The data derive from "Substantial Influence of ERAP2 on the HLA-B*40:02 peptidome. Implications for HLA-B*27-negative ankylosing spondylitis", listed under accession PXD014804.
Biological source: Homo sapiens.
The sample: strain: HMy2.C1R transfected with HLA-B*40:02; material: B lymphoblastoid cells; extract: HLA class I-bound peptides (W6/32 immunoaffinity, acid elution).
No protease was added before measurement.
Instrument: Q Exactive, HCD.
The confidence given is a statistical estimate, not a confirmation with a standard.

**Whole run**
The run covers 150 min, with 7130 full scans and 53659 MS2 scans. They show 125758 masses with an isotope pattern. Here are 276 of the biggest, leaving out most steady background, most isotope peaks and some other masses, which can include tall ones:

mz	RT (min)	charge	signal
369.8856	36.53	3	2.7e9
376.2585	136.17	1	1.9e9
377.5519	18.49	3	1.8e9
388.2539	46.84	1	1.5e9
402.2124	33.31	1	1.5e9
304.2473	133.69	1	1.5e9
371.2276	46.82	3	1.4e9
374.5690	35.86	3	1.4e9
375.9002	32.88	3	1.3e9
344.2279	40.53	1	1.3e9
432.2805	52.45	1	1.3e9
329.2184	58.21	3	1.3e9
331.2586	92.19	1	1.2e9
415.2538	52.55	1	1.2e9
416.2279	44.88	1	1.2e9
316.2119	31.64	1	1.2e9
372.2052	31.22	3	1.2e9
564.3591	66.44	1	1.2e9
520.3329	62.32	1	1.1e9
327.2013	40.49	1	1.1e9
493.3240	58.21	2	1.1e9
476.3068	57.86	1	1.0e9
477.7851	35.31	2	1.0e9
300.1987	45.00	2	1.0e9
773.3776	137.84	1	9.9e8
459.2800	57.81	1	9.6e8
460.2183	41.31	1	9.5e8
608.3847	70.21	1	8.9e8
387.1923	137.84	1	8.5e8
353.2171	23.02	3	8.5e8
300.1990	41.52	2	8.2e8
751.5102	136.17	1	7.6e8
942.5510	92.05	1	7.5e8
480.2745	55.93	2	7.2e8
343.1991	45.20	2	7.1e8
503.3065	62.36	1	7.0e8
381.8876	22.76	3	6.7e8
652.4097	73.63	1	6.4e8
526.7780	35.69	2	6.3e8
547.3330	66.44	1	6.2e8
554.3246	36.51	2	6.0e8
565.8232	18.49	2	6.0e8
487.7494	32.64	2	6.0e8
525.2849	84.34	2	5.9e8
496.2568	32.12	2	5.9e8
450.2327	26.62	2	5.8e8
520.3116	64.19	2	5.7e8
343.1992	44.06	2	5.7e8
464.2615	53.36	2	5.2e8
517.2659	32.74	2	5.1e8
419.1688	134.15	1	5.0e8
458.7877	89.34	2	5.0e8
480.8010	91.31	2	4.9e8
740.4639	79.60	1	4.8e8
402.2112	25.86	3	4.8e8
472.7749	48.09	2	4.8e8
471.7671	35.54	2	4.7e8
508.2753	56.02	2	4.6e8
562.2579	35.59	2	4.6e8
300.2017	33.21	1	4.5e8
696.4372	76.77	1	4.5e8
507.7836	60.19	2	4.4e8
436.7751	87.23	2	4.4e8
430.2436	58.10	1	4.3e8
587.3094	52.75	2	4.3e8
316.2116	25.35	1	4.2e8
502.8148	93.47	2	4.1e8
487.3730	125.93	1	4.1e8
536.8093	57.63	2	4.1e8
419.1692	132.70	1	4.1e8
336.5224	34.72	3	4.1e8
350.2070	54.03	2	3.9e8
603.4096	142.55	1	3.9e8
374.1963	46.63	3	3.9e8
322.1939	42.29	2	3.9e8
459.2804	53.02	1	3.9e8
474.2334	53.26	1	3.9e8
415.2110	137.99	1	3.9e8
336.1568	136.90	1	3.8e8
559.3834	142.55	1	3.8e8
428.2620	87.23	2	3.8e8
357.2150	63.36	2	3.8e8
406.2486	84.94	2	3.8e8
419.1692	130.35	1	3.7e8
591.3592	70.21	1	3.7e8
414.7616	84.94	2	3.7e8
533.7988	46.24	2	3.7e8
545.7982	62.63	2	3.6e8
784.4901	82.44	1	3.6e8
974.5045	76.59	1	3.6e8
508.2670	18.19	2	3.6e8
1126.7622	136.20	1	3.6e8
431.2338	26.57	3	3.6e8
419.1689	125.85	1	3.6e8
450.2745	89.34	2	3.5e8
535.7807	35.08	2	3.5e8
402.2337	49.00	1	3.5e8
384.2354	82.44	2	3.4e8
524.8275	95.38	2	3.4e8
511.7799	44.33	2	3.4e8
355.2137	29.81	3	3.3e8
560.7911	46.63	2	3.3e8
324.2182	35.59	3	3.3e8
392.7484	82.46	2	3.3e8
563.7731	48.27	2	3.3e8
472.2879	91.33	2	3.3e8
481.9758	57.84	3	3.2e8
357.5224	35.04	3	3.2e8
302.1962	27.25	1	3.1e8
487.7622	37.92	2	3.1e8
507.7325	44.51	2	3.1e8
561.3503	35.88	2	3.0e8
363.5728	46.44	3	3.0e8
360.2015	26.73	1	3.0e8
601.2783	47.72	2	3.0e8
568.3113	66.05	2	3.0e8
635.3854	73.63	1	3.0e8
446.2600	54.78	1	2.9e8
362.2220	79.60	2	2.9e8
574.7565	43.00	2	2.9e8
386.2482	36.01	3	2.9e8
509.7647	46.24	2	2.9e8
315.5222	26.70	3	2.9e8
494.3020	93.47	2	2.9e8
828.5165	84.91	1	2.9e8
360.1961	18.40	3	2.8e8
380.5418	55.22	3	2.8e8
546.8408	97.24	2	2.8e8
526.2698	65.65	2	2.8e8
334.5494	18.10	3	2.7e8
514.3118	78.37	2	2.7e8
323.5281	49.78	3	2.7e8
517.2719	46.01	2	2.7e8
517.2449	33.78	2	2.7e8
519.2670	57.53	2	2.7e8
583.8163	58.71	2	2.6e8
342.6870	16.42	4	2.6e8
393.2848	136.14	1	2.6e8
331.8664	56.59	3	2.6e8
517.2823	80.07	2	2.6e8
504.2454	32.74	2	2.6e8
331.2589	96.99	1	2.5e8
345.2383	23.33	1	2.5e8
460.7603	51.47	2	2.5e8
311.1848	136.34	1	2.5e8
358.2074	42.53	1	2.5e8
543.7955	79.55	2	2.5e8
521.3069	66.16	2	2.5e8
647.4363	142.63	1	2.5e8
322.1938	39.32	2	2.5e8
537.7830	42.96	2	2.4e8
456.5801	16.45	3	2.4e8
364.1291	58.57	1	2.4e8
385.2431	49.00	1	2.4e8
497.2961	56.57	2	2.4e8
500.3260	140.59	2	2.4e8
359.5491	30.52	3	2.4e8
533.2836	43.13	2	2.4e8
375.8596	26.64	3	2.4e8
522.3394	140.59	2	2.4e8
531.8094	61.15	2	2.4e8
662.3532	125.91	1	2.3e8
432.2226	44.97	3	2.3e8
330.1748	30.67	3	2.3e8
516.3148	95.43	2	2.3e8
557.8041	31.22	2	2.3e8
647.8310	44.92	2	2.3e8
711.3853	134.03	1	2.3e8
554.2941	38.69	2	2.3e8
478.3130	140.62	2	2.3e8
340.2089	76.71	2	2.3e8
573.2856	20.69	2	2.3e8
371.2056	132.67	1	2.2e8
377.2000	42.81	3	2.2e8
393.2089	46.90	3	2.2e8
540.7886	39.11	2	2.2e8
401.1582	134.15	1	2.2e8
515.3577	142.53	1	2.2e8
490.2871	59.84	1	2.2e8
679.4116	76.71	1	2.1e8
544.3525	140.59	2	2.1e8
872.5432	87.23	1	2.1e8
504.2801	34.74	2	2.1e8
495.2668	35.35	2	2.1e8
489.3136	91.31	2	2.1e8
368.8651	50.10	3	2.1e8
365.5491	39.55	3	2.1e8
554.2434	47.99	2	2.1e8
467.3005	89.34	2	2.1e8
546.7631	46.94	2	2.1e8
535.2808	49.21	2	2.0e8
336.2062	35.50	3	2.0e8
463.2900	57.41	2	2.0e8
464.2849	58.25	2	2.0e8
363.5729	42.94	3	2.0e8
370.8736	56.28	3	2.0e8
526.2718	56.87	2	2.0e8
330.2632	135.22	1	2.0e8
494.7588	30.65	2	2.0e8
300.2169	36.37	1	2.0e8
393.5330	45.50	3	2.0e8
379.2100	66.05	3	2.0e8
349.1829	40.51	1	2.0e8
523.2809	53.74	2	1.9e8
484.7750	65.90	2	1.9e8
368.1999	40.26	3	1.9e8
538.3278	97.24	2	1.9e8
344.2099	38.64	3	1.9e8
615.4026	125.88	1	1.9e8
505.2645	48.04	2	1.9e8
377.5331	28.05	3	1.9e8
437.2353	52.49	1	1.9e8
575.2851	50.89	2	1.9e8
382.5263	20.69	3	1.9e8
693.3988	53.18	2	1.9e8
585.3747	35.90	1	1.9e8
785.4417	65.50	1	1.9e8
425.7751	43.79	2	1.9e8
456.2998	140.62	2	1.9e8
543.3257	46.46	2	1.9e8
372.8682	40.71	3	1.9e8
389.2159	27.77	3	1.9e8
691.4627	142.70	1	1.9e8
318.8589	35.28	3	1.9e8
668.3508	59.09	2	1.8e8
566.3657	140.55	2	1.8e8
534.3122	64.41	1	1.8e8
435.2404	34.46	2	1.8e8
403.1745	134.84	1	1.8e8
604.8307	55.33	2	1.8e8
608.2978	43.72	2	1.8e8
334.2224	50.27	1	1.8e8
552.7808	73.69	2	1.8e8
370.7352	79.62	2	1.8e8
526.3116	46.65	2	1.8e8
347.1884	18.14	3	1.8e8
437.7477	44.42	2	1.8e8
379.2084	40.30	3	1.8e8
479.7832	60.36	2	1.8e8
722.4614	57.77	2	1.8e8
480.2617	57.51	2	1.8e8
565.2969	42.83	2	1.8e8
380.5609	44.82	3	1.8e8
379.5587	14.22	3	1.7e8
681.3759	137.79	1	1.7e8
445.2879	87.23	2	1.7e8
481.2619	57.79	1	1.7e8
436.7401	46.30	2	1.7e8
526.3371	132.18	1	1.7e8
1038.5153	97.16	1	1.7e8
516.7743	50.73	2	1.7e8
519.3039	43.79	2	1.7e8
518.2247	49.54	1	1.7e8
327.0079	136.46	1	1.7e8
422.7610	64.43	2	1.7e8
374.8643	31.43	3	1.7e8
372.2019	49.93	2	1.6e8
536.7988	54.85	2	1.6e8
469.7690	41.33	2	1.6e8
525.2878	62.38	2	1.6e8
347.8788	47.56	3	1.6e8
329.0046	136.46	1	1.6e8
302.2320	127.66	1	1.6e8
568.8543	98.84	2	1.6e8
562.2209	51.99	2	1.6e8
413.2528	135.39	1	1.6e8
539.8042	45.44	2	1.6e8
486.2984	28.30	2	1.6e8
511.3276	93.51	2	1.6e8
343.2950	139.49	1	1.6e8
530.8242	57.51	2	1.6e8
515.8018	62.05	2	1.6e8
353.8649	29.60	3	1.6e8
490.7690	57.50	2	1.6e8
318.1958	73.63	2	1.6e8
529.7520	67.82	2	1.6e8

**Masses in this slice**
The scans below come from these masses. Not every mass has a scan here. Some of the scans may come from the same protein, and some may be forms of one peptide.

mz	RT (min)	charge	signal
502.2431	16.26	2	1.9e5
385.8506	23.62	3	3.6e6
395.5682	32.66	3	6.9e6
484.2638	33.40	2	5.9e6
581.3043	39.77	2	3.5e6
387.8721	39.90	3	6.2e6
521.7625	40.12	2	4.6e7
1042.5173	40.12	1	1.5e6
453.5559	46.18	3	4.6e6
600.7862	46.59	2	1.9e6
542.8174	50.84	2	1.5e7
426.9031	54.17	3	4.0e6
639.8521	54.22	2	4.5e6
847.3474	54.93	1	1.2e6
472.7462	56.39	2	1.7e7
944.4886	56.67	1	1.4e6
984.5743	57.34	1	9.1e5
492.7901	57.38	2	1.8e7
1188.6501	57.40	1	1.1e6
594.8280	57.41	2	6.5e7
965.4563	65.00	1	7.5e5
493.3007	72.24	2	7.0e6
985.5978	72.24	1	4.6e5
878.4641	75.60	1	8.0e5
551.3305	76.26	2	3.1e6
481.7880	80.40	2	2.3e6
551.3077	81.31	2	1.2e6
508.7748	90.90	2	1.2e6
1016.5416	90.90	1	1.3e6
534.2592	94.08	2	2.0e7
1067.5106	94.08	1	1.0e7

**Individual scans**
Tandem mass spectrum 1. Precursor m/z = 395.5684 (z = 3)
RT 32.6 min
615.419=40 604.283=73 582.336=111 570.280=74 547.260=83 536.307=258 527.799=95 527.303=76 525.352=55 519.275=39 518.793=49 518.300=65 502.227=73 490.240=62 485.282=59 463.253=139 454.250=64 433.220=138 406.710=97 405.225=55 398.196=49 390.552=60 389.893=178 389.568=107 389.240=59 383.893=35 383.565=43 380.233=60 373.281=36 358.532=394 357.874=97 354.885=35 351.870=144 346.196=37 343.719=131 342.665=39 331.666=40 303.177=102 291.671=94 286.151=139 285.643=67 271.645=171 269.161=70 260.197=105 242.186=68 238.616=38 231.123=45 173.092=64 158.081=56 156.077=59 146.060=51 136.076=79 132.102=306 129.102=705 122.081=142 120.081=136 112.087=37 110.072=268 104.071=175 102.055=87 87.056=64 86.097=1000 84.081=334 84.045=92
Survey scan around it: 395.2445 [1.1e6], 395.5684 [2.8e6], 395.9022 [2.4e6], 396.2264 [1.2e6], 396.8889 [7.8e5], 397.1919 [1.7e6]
Candidate: REFHNKLKL - almost certain, 99%
Source protein: Protein LSM14 homolog A (LSM14A, Q8ND56)
What each peak is:
m/z 132.10: y1
m/z 260.20: y2
m/z 373.28: y3
m/z 615.42: y5
m/z 286.15: b2
m/z 433.22: b3
m/z 570.28: b4
m/z 285.64: b4^2
m/z 342.67: b5^2
m/z 406.71: b6^2
m/z 463.25: b7^2
m/z 527.30: b8^2
m/z 242.19: y2-H2O
m/z 398.20: b6-NH3^2
m/z 454.25: b7-H2O^2
m/z 518.30: b8-H2O^2
m/z 518.79: b8-NH3^2
m/z 405.23: a3
m/z 389.57: parent-H2O^3
m/z 389.89: parent-NH3^3
m/z 84.05: imm. E-H2O
m/z 84.08: imm. K-NH3
m/z 86.10: imm. L/I
m/z 87.06: imm. N
m/z 102.06: imm. E
m/z 110.07: imm. H
m/z 112.09: imm. R-NH3
m/z 120.08: imm. F

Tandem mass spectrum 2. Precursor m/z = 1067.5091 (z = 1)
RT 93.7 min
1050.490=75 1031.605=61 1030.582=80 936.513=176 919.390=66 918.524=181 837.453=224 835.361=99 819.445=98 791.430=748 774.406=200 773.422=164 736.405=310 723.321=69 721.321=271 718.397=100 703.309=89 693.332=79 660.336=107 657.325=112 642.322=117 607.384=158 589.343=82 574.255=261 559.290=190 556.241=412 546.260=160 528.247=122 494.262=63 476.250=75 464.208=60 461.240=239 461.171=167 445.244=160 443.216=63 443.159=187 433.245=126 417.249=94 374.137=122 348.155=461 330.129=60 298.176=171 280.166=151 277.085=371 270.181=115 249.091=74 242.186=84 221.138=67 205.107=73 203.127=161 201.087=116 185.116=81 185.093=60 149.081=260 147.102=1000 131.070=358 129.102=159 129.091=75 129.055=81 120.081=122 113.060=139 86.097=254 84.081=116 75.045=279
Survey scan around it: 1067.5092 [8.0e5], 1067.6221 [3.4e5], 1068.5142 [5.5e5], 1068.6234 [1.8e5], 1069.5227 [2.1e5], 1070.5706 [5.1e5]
Candidate: M(+15.99)EPSIFNTL - almost certain, 99%
Source protein: Negative elongation factor C/D (NELFCD, Q8IXH7)
What each peak is:
m/z 494.26: y4
m/z 791.43: y7
m/z 277.09: b2
m/z 374.14: b3
m/z 461.17: b4
m/z 574.26: b5
m/z 721.32: b6
m/z 835.36: b7
m/z 476.25: y4-H2O
m/z 773.42: y7-H2O
m/z 774.41: y7-NH3
m/z 443.16: b4-H2O
m/z 556.24: b5-H2O
m/z 657.33: b6-CH4SO
m/z 703.31: b6-H2O
m/z 919.39: b8-NH3
m/z 249.09: a2
m/z 546.26: a5
m/z 693.33: a6
m/z 1050.49: parent-NH3
m/z 280.17: int PSI-H2O
m/z 298.18: int PSI
m/z 445.24: int PSIF
m/z 559.29: int PSIFN
m/z 660.34: int PSIFNT
m/z 86.10: imm. L/I
m/z 120.08: imm. F
Likely also present: AEFIKFTVI, 1+, precursor 1067.61. Ions: b2 201.09, b3 348.16, b4 461.24, y5 607.38, b6 736.41, b7 837.45, b8 936.51

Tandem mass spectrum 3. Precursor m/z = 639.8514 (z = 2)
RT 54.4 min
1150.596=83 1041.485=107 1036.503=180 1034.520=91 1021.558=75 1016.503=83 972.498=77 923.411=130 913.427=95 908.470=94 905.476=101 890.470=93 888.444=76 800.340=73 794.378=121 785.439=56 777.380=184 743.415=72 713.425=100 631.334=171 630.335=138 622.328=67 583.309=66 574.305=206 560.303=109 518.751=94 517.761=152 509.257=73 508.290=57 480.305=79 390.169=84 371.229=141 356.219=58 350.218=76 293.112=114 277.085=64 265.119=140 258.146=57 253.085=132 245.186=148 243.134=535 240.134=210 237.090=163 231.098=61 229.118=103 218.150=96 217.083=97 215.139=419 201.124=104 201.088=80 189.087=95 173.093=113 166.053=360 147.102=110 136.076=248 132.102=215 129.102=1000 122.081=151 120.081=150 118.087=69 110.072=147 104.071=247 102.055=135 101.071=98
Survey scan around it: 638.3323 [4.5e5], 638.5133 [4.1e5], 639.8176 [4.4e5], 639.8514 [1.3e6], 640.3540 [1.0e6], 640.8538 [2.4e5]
Candidate: KEIYNEKELL - almost certain, 99%
Source protein: Eukaryotic translation initiation factor 3 subunit E (EIF3E, P60228)
What each peak is:
m/z 132.10: y1
m/z 245.19: y2
m/z 908.47: y7
m/z 1021.56: y8
m/z 1150.60: y9
m/z 258.15: b2
m/z 371.23: b3
m/z 777.38: b6
m/z 905.48: b7
m/z 1034.52: b8
m/z 517.76: b8^2
m/z 574.31: b9^2
m/z 356.22: y3-H2O
m/z 890.47: y7-H2O
m/z 240.13: b2-H2O
m/z 888.44: b7-NH3
m/z 1016.50: b8-H2O
m/z 631.33: parent-NH3^2
m/z 102.06: imm. E
m/z 136.08: imm. Y

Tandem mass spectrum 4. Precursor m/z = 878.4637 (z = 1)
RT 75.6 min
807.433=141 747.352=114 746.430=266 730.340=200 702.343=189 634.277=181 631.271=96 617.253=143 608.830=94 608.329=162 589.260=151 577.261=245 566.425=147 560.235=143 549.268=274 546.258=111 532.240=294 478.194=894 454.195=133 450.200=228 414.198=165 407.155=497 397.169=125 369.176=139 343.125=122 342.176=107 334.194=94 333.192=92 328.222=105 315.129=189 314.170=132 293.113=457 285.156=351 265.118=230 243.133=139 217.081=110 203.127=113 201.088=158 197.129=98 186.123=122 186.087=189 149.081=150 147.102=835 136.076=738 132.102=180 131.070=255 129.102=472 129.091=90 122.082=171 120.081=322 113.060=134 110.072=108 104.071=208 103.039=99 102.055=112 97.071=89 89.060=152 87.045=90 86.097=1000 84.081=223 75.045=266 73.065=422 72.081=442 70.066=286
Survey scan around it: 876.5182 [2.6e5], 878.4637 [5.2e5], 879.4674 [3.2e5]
Candidate: YENAVGIL - almost certain, 99%
Source protein: Golgin subfamily A member 3 (GOLGA3, Q08378)
What each peak is:
m/z 132.10: y1
m/z 293.11: b2
m/z 407.16: b3
m/z 478.19: b4
m/z 577.26: b5
m/z 634.28: b6
m/z 560.24: b5-NH3
m/z 617.25: b6-NH3
m/z 730.34: b7-NH3
m/z 265.12: a2
m/z 450.20: a4
m/z 549.27: a5
m/z 285.16: int NAV
m/z 315.13: int ENA
m/z 342.18: int NAVG
m/z 414.20: int ENAV
m/z 72.08: imm. V
m/z 86.10: imm. L/I
m/z 102.06: imm. E
m/z 136.08: imm. Y

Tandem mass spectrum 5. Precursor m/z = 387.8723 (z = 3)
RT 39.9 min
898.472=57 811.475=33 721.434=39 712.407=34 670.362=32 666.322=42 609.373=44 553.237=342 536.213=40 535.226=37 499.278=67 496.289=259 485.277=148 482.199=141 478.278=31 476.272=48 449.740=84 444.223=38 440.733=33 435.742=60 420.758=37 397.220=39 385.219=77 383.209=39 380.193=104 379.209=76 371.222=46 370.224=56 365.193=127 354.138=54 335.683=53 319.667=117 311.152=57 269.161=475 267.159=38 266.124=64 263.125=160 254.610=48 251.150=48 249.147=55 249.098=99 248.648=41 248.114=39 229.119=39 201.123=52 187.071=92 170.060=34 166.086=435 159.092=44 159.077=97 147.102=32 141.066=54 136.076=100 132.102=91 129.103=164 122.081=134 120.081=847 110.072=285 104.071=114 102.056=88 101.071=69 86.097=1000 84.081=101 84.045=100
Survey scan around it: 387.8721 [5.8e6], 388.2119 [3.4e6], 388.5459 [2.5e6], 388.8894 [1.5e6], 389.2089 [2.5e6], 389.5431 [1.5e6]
Candidate: SEHQAIVQHL - almost certain, 99%
Source protein: Protein RRP5 homolog (PDCD11, Q14690)
What each peak is:
m/z 132.10: y1
m/z 269.16: y2
m/z 397.22: y3
m/z 496.29: y4
m/z 248.65: y4^2
m/z 609.37: y5
m/z 354.14: b3
m/z 482.20: b4
m/z 553.24: b5
m/z 666.32: b6
m/z 251.15: y2-H2O
m/z 379.21: y3-H2O
m/z 380.19: y3-NH3
m/z 478.28: y4-H2O
m/z 535.23: b5-H2O
m/z 536.21: b5-NH3
m/z 365.19: int VQH
m/z 84.05: imm. E-H2O
m/z 86.10: imm. L/I
m/z 101.07: imm. Q
m/z 102.06: imm. E
m/z 110.07: imm. H

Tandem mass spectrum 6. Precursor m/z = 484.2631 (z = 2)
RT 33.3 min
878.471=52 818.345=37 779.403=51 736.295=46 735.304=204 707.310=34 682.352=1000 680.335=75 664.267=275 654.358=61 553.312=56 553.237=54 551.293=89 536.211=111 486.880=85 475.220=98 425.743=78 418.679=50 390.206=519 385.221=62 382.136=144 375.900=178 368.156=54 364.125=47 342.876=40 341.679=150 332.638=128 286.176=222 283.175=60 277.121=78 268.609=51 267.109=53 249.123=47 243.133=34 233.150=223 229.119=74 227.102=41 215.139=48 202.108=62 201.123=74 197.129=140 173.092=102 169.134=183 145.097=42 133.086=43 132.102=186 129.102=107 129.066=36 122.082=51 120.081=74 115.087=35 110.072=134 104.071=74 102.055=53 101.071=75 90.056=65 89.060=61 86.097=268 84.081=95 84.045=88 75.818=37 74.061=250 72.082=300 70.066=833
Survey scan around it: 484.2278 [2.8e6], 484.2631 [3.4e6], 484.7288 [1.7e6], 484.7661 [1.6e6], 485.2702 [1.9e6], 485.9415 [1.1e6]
Candidate: VERPAEPVA - almost certain, 99%
Source protein: Death-inducer obliterator 1 (DIDO1, Q9BTC0)
What each peak is:
m/z 90.06: y1
m/z 286.18: y3
m/z 229.12: b2
m/z 385.22: b3
m/z 553.31: b5
m/z 682.35: b6
m/z 341.68: b6^2
m/z 779.40: b7
m/z 390.21: b7^2
m/z 878.47: b8
m/z 201.12: a2
m/z 654.36: a6
m/z 169.13: int PV-CO
m/z 197.13: int PV
m/z 227.10: int EP
m/z 70.07: imm. P
m/z 72.08: imm. V
m/z 84.05: imm. E-H2O
m/z 102.06: imm. E
Likely also present: HEDPGQATL, 2+, precursor 484.23. Ions: y1 132.10, y2 233.15, b2 267.11, b3 382.14, b5 536.21, b6 664.27, b7 735.30

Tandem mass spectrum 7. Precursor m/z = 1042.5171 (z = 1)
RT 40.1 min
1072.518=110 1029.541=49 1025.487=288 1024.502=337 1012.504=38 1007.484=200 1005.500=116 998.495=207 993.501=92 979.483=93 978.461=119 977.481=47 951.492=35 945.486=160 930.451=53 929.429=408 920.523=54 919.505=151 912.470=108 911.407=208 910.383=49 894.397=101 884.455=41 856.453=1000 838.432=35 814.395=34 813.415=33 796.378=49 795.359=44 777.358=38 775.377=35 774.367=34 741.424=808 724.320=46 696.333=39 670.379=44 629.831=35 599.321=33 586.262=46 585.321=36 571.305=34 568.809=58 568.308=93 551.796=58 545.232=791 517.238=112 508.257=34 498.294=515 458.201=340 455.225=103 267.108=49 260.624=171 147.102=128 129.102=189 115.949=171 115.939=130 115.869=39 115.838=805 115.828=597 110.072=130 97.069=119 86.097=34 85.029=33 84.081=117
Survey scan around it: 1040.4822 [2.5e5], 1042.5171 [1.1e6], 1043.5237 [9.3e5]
Candidate: GEDRSPPTAL - almost certain, 99%
Source protein: MAP kinase-interacting serine/threonine-protein kinase 1 (MKNK1, Q9BUB5)
What each peak is:
m/z 498.29: y5
m/z 585.32: y6
m/z 741.42: y7
m/z 856.45: y8
m/z 458.20: b4
m/z 545.23: b5
m/z 911.41: b9
m/z 838.43: y8-H2O
m/z 894.40: b9-NH3
m/z 517.24: a5
m/z 1024.50: parent-H2O
m/z 1025.49: parent-NH3
m/z 86.10: imm. L/I

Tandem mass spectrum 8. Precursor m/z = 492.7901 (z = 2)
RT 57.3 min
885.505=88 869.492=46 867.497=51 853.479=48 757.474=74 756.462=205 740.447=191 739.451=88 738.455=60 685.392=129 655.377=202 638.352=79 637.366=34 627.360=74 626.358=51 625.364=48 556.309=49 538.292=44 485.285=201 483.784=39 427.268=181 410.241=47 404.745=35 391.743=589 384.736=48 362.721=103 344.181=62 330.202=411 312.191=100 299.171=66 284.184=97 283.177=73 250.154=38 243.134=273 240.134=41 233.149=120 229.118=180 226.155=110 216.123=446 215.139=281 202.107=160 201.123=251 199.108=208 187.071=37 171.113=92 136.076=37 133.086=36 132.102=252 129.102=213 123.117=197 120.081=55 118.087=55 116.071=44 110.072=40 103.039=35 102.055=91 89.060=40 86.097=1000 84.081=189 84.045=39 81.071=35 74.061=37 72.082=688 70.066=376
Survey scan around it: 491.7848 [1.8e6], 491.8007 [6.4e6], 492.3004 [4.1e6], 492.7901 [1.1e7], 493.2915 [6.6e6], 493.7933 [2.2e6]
Candidate: VEKQGLPTL - almost certain, 99%
Source protein: Aftiphilin (AFTPH, Q6ULP2)
What each peak is:
m/z 132.10: y1
m/z 233.15: y2
m/z 330.20: y3
m/z 756.46: y7
m/z 885.51: y8
m/z 229.12: b2
m/z 655.38: b6
m/z 853.48: b8
m/z 215.14: y2-H2O
m/z 312.19: y3-H2O
m/z 738.46: y7-H2O
m/z 867.50: y8-H2O
m/z 637.37: b6-H2O
m/z 638.35: b6-NH3
m/z 201.12: a2
m/z 483.78: parent-H2O^2
m/z 171.11: int GL
m/z 199.11: int PT
m/z 299.17: int QGL
m/z 427.27: int KQGL
m/z 70.07: imm. P
m/z 72.08: imm. V
m/z 74.06: imm. T
m/z 84.05: imm. E-H2O
m/z 84.08: imm. K-NH3
m/z 86.10: imm. L/I
m/z 102.06: imm. E

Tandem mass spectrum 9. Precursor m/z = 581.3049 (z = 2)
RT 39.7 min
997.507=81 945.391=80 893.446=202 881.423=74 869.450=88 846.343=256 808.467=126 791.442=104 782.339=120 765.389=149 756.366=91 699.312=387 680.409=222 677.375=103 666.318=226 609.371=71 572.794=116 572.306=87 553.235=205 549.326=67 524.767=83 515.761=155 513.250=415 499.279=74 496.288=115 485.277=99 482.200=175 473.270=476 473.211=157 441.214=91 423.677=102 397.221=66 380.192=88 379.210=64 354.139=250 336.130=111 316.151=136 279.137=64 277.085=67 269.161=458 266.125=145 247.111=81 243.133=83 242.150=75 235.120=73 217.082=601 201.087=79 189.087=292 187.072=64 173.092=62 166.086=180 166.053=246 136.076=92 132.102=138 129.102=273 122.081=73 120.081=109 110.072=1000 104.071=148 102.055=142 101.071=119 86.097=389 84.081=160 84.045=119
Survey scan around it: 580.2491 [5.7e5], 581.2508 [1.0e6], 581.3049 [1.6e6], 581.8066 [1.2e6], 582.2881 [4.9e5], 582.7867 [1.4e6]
Same neutral mass as scan 5, in a different charge state and at about the same time. Recurring here: that scan's b4, b5, b6, y1, y2, y3, y4 and y5.
Candidate: SEHQAIVQHL - almost certain, 99%
Source protein: Protein RRP5 homolog (PDCD11, Q14690)
What each peak is:
m/z 132.10: y1
m/z 269.16: y2
m/z 397.22: y3
m/z 496.29: y4
m/z 609.37: y5
m/z 680.41: y6
m/z 808.47: y7
m/z 473.27: y8^2
m/z 217.08: b2
m/z 354.14: b3
m/z 482.20: b4
m/z 553.24: b5
m/z 666.32: b6
m/z 765.39: b7
m/z 893.45: b8
m/z 515.76: b9^2
m/z 379.21: y3-H2O
m/z 380.19: y3-NH3
m/z 791.44: y7-NH3
m/z 336.13: b3-H2O
m/z 189.09: a2
m/z 572.79: parent-NH3^2
m/z 266.13: int HQ
m/z 84.05: imm. E-H2O
m/z 86.10: imm. L/I
m/z 101.07: imm. Q
m/z 102.06: imm. E
m/z 110.07: imm. H

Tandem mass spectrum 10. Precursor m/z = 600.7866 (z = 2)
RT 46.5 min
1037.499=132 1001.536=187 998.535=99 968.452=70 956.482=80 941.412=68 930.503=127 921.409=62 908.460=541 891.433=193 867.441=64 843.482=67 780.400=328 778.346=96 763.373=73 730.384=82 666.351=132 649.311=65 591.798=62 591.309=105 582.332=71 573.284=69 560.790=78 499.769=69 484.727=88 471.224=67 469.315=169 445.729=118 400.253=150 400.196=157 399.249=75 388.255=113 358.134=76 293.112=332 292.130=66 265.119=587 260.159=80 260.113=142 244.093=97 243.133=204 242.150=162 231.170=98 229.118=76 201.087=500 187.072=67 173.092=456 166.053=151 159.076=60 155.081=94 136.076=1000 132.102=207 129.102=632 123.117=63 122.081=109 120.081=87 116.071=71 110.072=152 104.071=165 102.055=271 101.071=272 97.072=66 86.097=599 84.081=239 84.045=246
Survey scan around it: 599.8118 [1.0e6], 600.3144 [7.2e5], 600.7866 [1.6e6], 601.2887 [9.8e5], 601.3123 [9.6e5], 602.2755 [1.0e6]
Candidate: YEQNSRYQL - almost certain, 99%
Source protein: Alpha-N-acetylglucosaminidase (NAGLU, P54802)
What each peak is:
m/z 132.10: y1
m/z 260.16: y2
m/z 666.35: y5
m/z 780.40: y6
m/z 908.46: y7
m/z 1037.50: y8
m/z 293.11: b2
m/z 778.35: b6
m/z 941.41: b7
m/z 242.15: y2-H2O
m/z 243.13: y2-NH3
m/z 763.37: y6-NH3
m/z 891.43: y7-NH3
m/z 445.73: y7-H2O^2
m/z 265.12: a2
m/z 292.13: int YQ
m/z 84.05: imm. E-H2O
m/z 86.10: imm. L/I
m/z 101.07: imm. Q
m/z 102.06: imm. E
m/z 136.08: imm. Y
Likely also present: AEASLERAQNL, 2+, precursor 601.31. Ions: b2 201.09, y6 730.38, y8 930.50, b9 956.48, y9 1001.54

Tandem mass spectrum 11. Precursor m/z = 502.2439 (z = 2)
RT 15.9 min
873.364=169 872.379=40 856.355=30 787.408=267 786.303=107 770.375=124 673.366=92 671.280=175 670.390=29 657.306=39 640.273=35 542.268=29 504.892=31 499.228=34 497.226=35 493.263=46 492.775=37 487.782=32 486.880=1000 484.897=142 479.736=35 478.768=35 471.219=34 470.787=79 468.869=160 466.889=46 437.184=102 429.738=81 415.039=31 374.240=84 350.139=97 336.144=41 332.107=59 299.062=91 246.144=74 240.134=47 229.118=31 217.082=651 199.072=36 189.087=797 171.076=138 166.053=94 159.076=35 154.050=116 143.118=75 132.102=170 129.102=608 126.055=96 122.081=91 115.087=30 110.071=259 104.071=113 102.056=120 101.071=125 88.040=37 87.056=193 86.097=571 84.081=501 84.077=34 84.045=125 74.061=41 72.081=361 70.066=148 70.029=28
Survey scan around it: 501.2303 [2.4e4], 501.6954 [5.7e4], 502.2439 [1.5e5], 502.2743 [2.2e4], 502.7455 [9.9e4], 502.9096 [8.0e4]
Candidate: SENGNQKNL - almost certain, 99%
Source protein: Hyaluronan mediated motility receptor (HMMR, O75330)
What each peak is:
m/z 132.10: y1
m/z 246.14: y2
m/z 374.24: y3
m/z 673.37: y6
m/z 787.41: y7
m/z 217.08: b2
m/z 872.38: b8
m/z 229.12: y2-NH3
m/z 770.38: y7-NH3
m/z 199.07: b2-H2O
m/z 189.09: a2
m/z 84.05: imm. E-H2O
m/z 84.08: imm. K-NH3
m/z 86.10: imm. L/I
m/z 87.06: imm. N
m/z 101.07: imm. Q
m/z 102.06: imm. E

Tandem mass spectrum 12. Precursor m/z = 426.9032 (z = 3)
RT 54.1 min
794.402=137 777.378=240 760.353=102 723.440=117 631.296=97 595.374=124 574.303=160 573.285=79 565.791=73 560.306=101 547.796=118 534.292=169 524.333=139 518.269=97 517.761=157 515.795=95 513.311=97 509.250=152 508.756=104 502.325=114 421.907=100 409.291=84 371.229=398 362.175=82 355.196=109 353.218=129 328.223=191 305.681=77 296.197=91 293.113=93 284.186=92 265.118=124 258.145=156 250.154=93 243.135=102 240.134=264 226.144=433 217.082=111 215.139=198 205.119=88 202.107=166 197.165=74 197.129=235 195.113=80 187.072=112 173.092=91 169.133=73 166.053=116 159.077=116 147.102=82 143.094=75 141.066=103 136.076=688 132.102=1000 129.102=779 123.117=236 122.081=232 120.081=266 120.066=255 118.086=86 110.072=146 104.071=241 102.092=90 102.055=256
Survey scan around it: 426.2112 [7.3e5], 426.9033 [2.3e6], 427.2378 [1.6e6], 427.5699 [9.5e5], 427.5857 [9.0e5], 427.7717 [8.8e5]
Same neutral mass as scan 3, in a different charge state and at about the same time. Shared peaks include scan 3's b2, b3, b6, b8^2, b9^2 and y1.
Candidate: KEIYNEKELL - almost certain, 99%
Source protein: Eukaryotic translation initiation factor 3 subunit E (EIF3E, P60228)
What each peak is:
m/z 132.10: y1
m/z 502.33: y4
m/z 258.15: b2
m/z 371.23: b3
m/z 534.29: b4
m/z 777.38: b6
m/z 517.76: b8^2
m/z 574.30: b9^2
m/z 240.13: b2-H2O
m/z 353.22: b3-H2O
m/z 760.35: b6-NH3
m/z 508.76: b8-H2O^2
m/z 509.25: b8-NH3^2
m/z 565.79: b9-NH3^2
m/z 102.06: imm. E
m/z 136.08: imm. Y

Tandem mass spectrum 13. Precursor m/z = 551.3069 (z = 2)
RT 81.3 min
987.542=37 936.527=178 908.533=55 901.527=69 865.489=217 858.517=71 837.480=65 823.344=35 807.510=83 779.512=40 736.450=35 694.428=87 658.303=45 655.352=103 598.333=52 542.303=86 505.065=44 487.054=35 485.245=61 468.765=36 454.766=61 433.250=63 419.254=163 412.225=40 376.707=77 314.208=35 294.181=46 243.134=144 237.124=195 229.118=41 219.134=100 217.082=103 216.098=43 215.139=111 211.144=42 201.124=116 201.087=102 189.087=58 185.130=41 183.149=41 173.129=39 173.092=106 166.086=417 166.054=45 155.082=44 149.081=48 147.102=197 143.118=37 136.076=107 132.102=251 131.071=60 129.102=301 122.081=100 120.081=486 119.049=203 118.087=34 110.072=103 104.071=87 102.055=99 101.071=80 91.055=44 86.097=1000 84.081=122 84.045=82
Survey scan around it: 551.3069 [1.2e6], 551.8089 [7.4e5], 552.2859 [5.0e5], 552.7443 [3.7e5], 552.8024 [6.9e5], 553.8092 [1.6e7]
Candidate: AEQRIGPLAF - almost certain, 99%
Source protein: F-box DNA helicase 1 (FBH1, Q8NFZ0)
What each peak is:
m/z 166.09: y1
m/z 237.12: y2
m/z 901.53: y8
m/z 201.09: b2
m/z 485.25: b4
m/z 598.33: b5
m/z 655.35: b6
m/z 376.71: b7^2
m/z 865.49: b8
m/z 433.25: b8^2
m/z 936.53: b9
m/z 468.77: b9^2
m/z 173.09: a2
m/z 908.53: a9
m/z 542.30: parent-H2O^2
m/z 155.08: int GP
m/z 183.15: int PL-CO
m/z 185.13: int LA
m/z 211.14: int PL
m/z 84.05: imm. E-H2O
m/z 86.10: imm. L/I
m/z 101.07: imm. Q
m/z 102.06: imm. E
m/z 120.08: imm. F

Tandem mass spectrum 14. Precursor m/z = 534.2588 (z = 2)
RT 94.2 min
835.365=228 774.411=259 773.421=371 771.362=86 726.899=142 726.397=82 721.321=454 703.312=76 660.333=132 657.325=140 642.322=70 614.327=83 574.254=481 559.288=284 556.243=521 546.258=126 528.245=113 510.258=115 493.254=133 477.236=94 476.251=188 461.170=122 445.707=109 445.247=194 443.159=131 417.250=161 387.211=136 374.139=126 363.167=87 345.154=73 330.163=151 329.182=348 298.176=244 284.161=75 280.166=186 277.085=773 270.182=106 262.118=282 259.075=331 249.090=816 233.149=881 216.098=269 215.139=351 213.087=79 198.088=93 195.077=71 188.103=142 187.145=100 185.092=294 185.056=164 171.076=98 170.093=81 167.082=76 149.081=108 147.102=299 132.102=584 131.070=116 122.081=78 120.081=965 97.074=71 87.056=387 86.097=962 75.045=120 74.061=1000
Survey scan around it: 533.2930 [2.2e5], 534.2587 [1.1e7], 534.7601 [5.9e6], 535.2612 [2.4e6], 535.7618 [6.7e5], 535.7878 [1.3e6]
Same neutral mass as scan 2, in a different charge state. Recurring here: that scan's b2, b3, b4, b5, b6 and b7.
Candidate: M(+15.99)EPSIFNTL - almost certain, 99%
Source protein: Negative elongation factor C/D (NELFCD, Q8IXH7)
What each peak is:
m/z 132.10: y1
m/z 233.15: y2
m/z 277.09: b2
m/z 374.14: b3
m/z 461.17: b4
m/z 574.25: b5
m/z 721.32: b6
m/z 835.37: b7
m/z 215.14: y2-H2O
m/z 329.18: y3-H2O
m/z 330.16: y3-NH3
m/z 476.25: y4-H2O
m/z 477.24: y4-NH3
m/z 773.42: y7-H2O
m/z 213.09: b2-CH4SO
m/z 259.08: b2-H2O
m/z 443.16: b4-H2O
m/z 510.26: b5-CH4SO
m/z 556.24: b5-H2O
m/z 657.33: b6-CH4SO
m/z 703.31: b6-H2O
m/z 771.36: b7-CH4SO
m/z 249.09: a2
m/z 546.26: a5
m/z 167.08: int PS-H2O
m/z 185.09: int PS
m/z 188.10: int NT-CO
m/z 198.09: int NT-H2O
m/z 216.10: int NT
m/z 262.12: int FN
m/z 280.17: int PSI-H2O
m/z 298.18: int PSI
m/z 345.15: int FNT-H2O
m/z 363.17: int FNT
m/z 445.25: int PSIF
m/z 559.29: int PSIFN
m/z 660.33: int PSIFNT
m/z 74.06: imm. T
m/z 86.10: imm. L/I
m/z 87.06: imm. N
m/z 120.08: imm. F

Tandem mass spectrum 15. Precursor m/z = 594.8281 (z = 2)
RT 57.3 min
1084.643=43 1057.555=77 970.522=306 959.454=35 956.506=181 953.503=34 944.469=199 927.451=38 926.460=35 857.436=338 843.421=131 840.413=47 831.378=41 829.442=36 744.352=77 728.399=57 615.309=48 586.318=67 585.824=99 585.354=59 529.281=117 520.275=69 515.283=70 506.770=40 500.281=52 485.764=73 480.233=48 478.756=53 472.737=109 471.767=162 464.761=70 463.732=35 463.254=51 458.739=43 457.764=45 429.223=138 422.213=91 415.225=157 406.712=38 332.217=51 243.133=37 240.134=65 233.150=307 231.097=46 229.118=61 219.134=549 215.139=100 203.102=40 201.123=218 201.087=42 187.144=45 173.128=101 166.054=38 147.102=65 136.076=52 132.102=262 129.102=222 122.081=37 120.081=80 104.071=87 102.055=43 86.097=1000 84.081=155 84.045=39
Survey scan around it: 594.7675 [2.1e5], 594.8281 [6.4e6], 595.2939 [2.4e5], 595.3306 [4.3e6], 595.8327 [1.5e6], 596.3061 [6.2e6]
Candidate: KEKNDEILSL - almost certain, 99%
Source protein: Hyaluronan mediated motility receptor (HMMR, O75330)
What each peak is:
m/z 132.10: y1
m/z 219.13: y2
m/z 332.22: y3
m/z 500.28: b4
m/z 615.31: b5
m/z 744.35: b6
m/z 857.44: b7
m/z 429.22: b7^2
m/z 970.52: b8
m/z 485.76: b8^2
m/z 1057.56: b9
m/z 529.28: b9^2
m/z 201.12: y2-H2O
m/z 240.13: b2-H2O
m/z 840.41: b7-NH3
m/z 520.28: b9-H2O^2
m/z 829.44: a7
m/z 585.82: parent-H2O^2
m/z 586.32: parent-NH3^2
m/z 215.14: int EI-CO
m/z 243.13: int EI
m/z 84.05: imm. E-H2O
m/z 84.08: imm. K-NH3
m/z 86.10: imm. L/I
m/z 102.06: imm. E

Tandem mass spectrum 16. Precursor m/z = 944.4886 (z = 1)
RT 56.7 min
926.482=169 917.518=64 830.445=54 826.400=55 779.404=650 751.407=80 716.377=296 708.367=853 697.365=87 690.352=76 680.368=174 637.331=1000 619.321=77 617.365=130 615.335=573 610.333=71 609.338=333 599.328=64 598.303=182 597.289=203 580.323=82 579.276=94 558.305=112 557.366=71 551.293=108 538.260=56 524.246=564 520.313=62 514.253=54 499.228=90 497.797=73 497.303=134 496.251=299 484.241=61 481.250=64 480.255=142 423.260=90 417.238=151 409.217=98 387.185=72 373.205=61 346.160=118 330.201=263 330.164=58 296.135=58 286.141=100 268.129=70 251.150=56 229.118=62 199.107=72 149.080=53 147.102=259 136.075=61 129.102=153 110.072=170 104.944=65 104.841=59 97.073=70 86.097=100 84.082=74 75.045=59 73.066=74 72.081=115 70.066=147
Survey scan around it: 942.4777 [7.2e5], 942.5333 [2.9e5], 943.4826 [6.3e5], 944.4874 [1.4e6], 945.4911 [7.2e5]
Candidate: VETGHLAAF - almost certain, 99%
Source protein: Protein RRP5 homolog (PDCD11, Q14690)
What each peak is:
m/z 558.31: y5
m/z 716.38: y7
m/z 229.12: b2
m/z 330.16: b3
m/z 387.19: b4
m/z 524.25: b5
m/z 637.33: b6
m/z 708.37: b7
m/z 779.40: b8
m/z 619.32: b6-H2O
m/z 690.35: b7-H2O
m/z 496.25: a5
m/z 609.34: a6
m/z 680.37: a7
m/z 751.41: a8
m/z 926.48: parent-H2O
m/z 251.15: int HL
m/z 296.14: int TGH
m/z 409.22: int TGHL
m/z 72.08: imm. V
m/z 86.10: imm. L/I
m/z 110.07: imm. H

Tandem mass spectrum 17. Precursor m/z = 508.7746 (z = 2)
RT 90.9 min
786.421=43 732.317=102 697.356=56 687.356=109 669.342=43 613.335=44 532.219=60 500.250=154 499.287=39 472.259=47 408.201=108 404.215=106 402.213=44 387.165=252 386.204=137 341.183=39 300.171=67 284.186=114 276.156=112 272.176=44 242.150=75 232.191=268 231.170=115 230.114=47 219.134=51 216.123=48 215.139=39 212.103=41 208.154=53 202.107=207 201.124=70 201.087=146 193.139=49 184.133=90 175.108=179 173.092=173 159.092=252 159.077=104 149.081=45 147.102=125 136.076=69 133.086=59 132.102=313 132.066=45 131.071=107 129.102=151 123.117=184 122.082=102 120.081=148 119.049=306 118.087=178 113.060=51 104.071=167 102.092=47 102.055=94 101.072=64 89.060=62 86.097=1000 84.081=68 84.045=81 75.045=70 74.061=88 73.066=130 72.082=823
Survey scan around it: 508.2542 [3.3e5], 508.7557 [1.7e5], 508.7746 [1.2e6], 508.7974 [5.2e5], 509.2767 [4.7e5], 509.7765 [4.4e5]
Candidate: AEWLIQTGV - almost certain, 98%
Source protein: Negative elongation factor C/D (NELFCD, Q8IXH7)
What each peak is:
m/z 118.09: y1
m/z 175.11: y2
m/z 276.16: y3
m/z 404.22: y4
m/z 201.09: b2
m/z 387.17: b3
m/z 500.25: b4
m/z 613.34: b5
m/z 386.20: y4-H2O
m/z 499.29: y5-H2O
m/z 173.09: a2
m/z 472.26: a4
m/z 159.08: int TG
m/z 212.10: int QT-H2O
m/z 230.11: int QT
m/z 242.15: int IQ
m/z 272.18: int WL-CO
m/z 300.17: int WL
m/z 72.08: imm. V
m/z 74.06: imm. T
m/z 84.05: imm. E-H2O
m/z 86.10: imm. L/I
m/z 101.07: imm. Q
m/z 102.06: imm. E
m/z 159.09: imm. W

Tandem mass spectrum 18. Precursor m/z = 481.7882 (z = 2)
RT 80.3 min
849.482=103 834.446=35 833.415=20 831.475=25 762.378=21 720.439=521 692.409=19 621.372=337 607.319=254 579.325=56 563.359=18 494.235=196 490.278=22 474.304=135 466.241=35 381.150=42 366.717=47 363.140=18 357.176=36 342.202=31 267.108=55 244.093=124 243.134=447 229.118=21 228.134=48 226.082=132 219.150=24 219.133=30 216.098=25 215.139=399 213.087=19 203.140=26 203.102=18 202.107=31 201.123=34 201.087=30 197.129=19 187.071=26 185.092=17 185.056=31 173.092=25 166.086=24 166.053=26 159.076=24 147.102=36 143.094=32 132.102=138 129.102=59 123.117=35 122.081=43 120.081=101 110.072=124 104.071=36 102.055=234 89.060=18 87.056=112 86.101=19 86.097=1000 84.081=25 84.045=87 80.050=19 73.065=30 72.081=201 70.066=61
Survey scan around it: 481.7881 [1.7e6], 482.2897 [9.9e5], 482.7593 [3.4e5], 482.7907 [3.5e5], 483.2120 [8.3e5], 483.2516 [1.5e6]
Candidate: LEVFSRVL - almost certain, 99%
Source protein: Negative elongation factor C/D (NELFCD, Q8IXH7)
What each peak is:
m/z 132.10: y1
m/z 474.30: y4
m/z 621.37: y5
m/z 720.44: y6
m/z 849.48: y7
m/z 243.13: b2
m/z 342.20: b3
m/z 831.48: b7
m/z 215.14: a2
m/z 201.12: int EV-CO
m/z 229.12: int EV
m/z 490.28: int VFSR
m/z 72.08: imm. V
m/z 84.05: imm. E-H2O
m/z 86.10: imm. L/I
m/z 102.06: imm. E
m/z 120.08: imm. F

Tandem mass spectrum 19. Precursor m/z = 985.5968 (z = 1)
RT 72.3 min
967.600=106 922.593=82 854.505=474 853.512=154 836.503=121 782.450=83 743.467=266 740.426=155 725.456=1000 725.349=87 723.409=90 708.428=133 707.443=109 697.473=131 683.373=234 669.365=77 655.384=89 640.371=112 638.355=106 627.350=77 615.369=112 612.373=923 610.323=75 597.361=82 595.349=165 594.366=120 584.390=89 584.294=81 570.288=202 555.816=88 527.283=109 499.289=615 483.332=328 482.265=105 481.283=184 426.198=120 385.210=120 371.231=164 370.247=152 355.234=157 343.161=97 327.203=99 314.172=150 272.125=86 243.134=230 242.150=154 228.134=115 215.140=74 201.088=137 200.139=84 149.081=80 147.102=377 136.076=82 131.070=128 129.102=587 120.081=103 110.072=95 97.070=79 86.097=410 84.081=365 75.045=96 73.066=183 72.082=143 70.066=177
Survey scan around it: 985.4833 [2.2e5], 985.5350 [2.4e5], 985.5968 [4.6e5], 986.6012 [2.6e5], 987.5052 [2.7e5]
Candidate: LEKQLIEL - almost certain, 98%
Source protein: Hyaluronan mediated motility receptor (HMMR, O75330)
What each peak is:
m/z 615.37: y5
m/z 743.47: y6
m/z 243.13: b2
m/z 371.23: b3
m/z 499.29: b4
m/z 612.37: b5
m/z 725.46: b6
m/z 854.51: b7
m/z 597.36: y5-H2O
m/z 481.28: b4-H2O
m/z 482.27: b4-NH3
m/z 594.37: b5-H2O
m/z 595.35: b5-NH3
m/z 707.44: b6-H2O
m/z 708.43: b6-NH3
m/z 215.14: a2
m/z 242.15: int QL
m/z 355.23: int QLI
m/z 370.25: int KQL
m/z 483.33: int KQLI
m/z 84.08: imm. K-NH3
m/z 86.10: imm. L/I

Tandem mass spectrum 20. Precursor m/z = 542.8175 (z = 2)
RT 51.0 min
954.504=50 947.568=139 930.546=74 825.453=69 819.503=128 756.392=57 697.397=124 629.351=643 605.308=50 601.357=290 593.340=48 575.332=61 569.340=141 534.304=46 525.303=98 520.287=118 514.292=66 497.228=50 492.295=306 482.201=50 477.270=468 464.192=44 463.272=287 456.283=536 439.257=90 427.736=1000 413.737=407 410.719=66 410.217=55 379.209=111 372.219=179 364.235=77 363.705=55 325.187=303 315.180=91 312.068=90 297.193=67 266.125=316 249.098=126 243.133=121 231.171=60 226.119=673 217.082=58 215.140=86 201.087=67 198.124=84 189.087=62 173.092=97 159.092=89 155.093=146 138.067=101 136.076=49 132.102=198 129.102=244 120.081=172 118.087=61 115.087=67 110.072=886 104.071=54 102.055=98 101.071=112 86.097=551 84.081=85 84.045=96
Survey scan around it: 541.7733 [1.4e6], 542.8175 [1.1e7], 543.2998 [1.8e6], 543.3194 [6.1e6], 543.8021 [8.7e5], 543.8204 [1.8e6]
Candidate: HQLLHPQVL - almost certain, 99%
Source protein: Negative elongation factor C/D (NELFCD, Q8IXH7)
What each peak is:
m/z 132.10: y1
m/z 231.17: y2
m/z 456.28: y4
m/z 593.34: y5
m/z 819.50: y7
m/z 947.57: y8
m/z 266.13: b2
m/z 379.21: b3
m/z 492.30: b4
m/z 629.35: b5
m/z 315.18: b5^2
m/z 363.71: b6^2
m/z 427.74: b7^2
m/z 477.27: b8^2
m/z 439.26: y4-NH3
m/z 930.55: y8-NH3
m/z 249.10: b2-NH3
m/z 601.36: a5
m/z 534.30: parent-NH3^2
m/z 198.12: int PQ-CO
m/z 226.12: int PQ
m/z 325.19: int PQV
m/z 364.24: int LLH
m/z 84.05: imm. Q-NH3
m/z 86.10: imm. L/I
m/z 101.07: imm. Q
m/z 110.07: imm. H

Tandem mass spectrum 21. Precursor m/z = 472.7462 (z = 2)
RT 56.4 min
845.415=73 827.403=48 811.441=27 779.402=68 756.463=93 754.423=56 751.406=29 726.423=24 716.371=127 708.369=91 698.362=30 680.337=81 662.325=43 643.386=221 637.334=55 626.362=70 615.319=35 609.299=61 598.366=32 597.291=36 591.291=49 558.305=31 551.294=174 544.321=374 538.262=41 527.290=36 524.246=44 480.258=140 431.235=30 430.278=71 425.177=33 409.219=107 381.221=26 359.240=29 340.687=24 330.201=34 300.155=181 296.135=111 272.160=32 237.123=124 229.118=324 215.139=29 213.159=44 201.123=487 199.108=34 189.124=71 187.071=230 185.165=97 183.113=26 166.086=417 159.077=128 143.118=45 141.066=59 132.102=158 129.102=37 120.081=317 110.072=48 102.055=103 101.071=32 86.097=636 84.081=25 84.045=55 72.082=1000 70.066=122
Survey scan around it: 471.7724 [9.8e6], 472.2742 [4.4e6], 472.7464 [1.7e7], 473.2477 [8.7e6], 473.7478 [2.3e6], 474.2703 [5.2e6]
The same neutral mass as scan 16, at another charge and at about the same time. The peaks in common include scan 16's b2, b5, b6, b7, b8, y5 and y7.
Candidate: VETGHLAAF - almost certain, 99%
Source protein: Protein RRP5 homolog (PDCD11, Q14690)
What each peak is:
m/z 166.09: y1
m/z 237.12: y2
m/z 558.31: y5
m/z 615.32: y6
m/z 716.37: y7
m/z 845.42: y8
m/z 229.12: b2
m/z 524.25: b5
m/z 637.33: b6
m/z 708.37: b7
m/z 779.40: b8
m/z 698.36: y7-H2O
m/z 827.40: y8-H2O
m/z 201.12: a2
m/z 751.41: a8
m/z 141.07: int TG-H2O
m/z 159.08: int TG
m/z 296.14: int TGH
m/z 409.22: int TGHL
m/z 425.18: int ETGH
m/z 72.08: imm. V
m/z 84.05: imm. E-H2O
m/z 86.10: imm. L/I
m/z 102.06: imm. E
m/z 110.07: imm. H
m/z 120.08: imm. F

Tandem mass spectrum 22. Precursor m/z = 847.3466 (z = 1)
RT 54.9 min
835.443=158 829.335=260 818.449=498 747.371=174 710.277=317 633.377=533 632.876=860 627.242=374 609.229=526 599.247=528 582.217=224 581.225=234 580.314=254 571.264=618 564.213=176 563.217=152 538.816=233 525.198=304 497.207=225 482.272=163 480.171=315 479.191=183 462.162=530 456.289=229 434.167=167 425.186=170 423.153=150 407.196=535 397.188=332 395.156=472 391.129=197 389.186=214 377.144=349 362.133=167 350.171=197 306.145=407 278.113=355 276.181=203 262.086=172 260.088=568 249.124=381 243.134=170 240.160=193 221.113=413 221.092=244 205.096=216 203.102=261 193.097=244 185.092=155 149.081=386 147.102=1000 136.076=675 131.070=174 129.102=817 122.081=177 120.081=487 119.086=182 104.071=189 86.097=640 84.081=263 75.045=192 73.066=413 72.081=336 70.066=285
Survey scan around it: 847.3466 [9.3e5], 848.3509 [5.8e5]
Candidate: SDGYGFTT - almost certain, 98%
Source protein: Heterogeneous nuclear ribonucleoprotein F (HNRNPF, P52597)
What each peak is:
m/z 221.11: y2
m/z 260.09: b3
m/z 423.15: b4
m/z 480.17: b5
m/z 627.24: b6
m/z 203.10: y2-H2O
m/z 350.17: y3-H2O
m/z 407.20: y4-H2O
m/z 462.16: b5-H2O
m/z 609.23: b6-H2O
m/z 710.28: b7-H2O
m/z 395.16: a4
m/z 599.25: a6
m/z 829.34: parent-H2O
m/z 278.11: int GYG
m/z 306.15: int GFT
m/z 120.08: imm. F
m/z 136.08: imm. Y

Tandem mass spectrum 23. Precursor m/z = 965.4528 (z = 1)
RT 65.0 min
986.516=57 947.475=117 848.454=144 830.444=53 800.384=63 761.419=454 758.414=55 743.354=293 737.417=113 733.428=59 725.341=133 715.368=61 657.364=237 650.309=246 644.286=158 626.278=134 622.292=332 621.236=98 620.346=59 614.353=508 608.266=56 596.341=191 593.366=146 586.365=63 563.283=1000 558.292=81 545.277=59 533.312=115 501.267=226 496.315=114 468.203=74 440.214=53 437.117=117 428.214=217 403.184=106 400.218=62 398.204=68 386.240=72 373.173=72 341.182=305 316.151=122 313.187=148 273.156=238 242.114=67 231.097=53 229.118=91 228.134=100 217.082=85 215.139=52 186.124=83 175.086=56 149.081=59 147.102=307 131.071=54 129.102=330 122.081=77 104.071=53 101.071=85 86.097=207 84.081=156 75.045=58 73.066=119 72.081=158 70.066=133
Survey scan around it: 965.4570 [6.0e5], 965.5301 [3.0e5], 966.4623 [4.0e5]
Candidate: SEVSPSGVGF - highly likely, 90%
Source protein: Aftiphilin (AFTPH, Q6ULP2)
What each peak is:
m/z 563.28: y6
m/z 650.31: y7
m/z 217.08: b2
m/z 316.15: b3
m/z 403.18: b4
m/z 644.29: b7
m/z 743.35: b8
m/z 800.38: b9
m/z 545.28: y6-H2O
m/z 626.28: b7-H2O
m/z 725.34: b8-H2O
m/z 242.11: int PSG
m/z 341.18: int PSGV
m/z 398.20: int PSGVG
m/z 70.07: imm. P
m/z 72.08: imm. V
Likely also present: VESGKLFSV, 1+, precursor 965.53. Ions: b2 229.12, b4 373.17, b5 501.27, y5 593.37, b6 614.35, y7 737.42, b7 761.42, b8 848.45

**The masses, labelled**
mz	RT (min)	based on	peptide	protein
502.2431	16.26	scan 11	SENGNQKNL	HMMR
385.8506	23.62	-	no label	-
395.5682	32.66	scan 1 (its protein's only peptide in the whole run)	REFHNKLKL	LSM14A (rests on one peptide)
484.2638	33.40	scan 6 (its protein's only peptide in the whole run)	VERPAEPVA	DIDO1 (rests on one peptide)
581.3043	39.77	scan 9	SEHQAIVQHL	PDCD11
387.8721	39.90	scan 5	SEHQAIVQHL	PDCD11
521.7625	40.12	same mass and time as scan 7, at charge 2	GEDRSPPTAL	MKNK1
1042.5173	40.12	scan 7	GEDRSPPTAL	MKNK1
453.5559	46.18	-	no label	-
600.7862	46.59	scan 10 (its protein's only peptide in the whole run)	YEQNSRYQL	NAGLU (rests on one peptide)
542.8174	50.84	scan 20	HQLLHPQVL	NELFCD
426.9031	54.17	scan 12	KEIYNEKELL	EIF3E
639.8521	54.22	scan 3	KEIYNEKELL	EIF3E
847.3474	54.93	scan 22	SDGYGFTT	HNRNPF
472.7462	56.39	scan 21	VETGHLAAF	PDCD11
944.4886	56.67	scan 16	VETGHLAAF	PDCD11
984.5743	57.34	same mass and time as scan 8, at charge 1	VEKQGLPTL	AFTPH
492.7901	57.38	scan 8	VEKQGLPTL	AFTPH
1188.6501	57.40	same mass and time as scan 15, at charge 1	KEKNDEILSL	HMMR
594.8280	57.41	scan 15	KEKNDEILSL	HMMR
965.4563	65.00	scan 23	SEVSPSGVGF	AFTPH
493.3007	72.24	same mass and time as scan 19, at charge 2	LEKQLIEL	HMMR
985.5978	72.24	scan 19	LEKQLIEL	HMMR
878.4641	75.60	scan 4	YENAVGIL	GOLGA3
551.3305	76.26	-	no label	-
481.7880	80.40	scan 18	LEVFSRVL	NELFCD
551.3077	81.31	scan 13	AEQRIGPLAF	FBH1
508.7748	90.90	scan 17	AEWLIQTGV	NELFCD
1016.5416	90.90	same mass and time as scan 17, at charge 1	AEWLIQTGV	NELFCD
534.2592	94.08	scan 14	M(+15.99)EPSIFNTL	NELFCD
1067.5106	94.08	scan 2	M(+15.99)EPSIFNTL	NELFCD

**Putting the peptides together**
- Scans 2, 14, 17, 18 and 20: 4 peptides of Negative elongation factor C/D (NELFCD, Q8IXH7). These scans cover residues 58-66, 98-106, 198-205 and 462-470 of its 590 residues.
- Scans 5, 9, 16 and 21: 2 peptides of Protein RRP5 homolog (PDCD11, Q14690). These scans cover residues 926-935 and 945-953 of its 1871 residues.
- Scans 8 and 23: 2 peptides of Aftiphilin (AFTPH, Q6ULP2). These scans cover residues 35-44 and 312-320 of its 936 residues.
- Scans 11, 15 and 19: 3 peptides of Hyaluronan mediated motility receptor (HMMR, O75330). These scans cover residues 136-143, 155-163 and 262-271 of its 724 residues.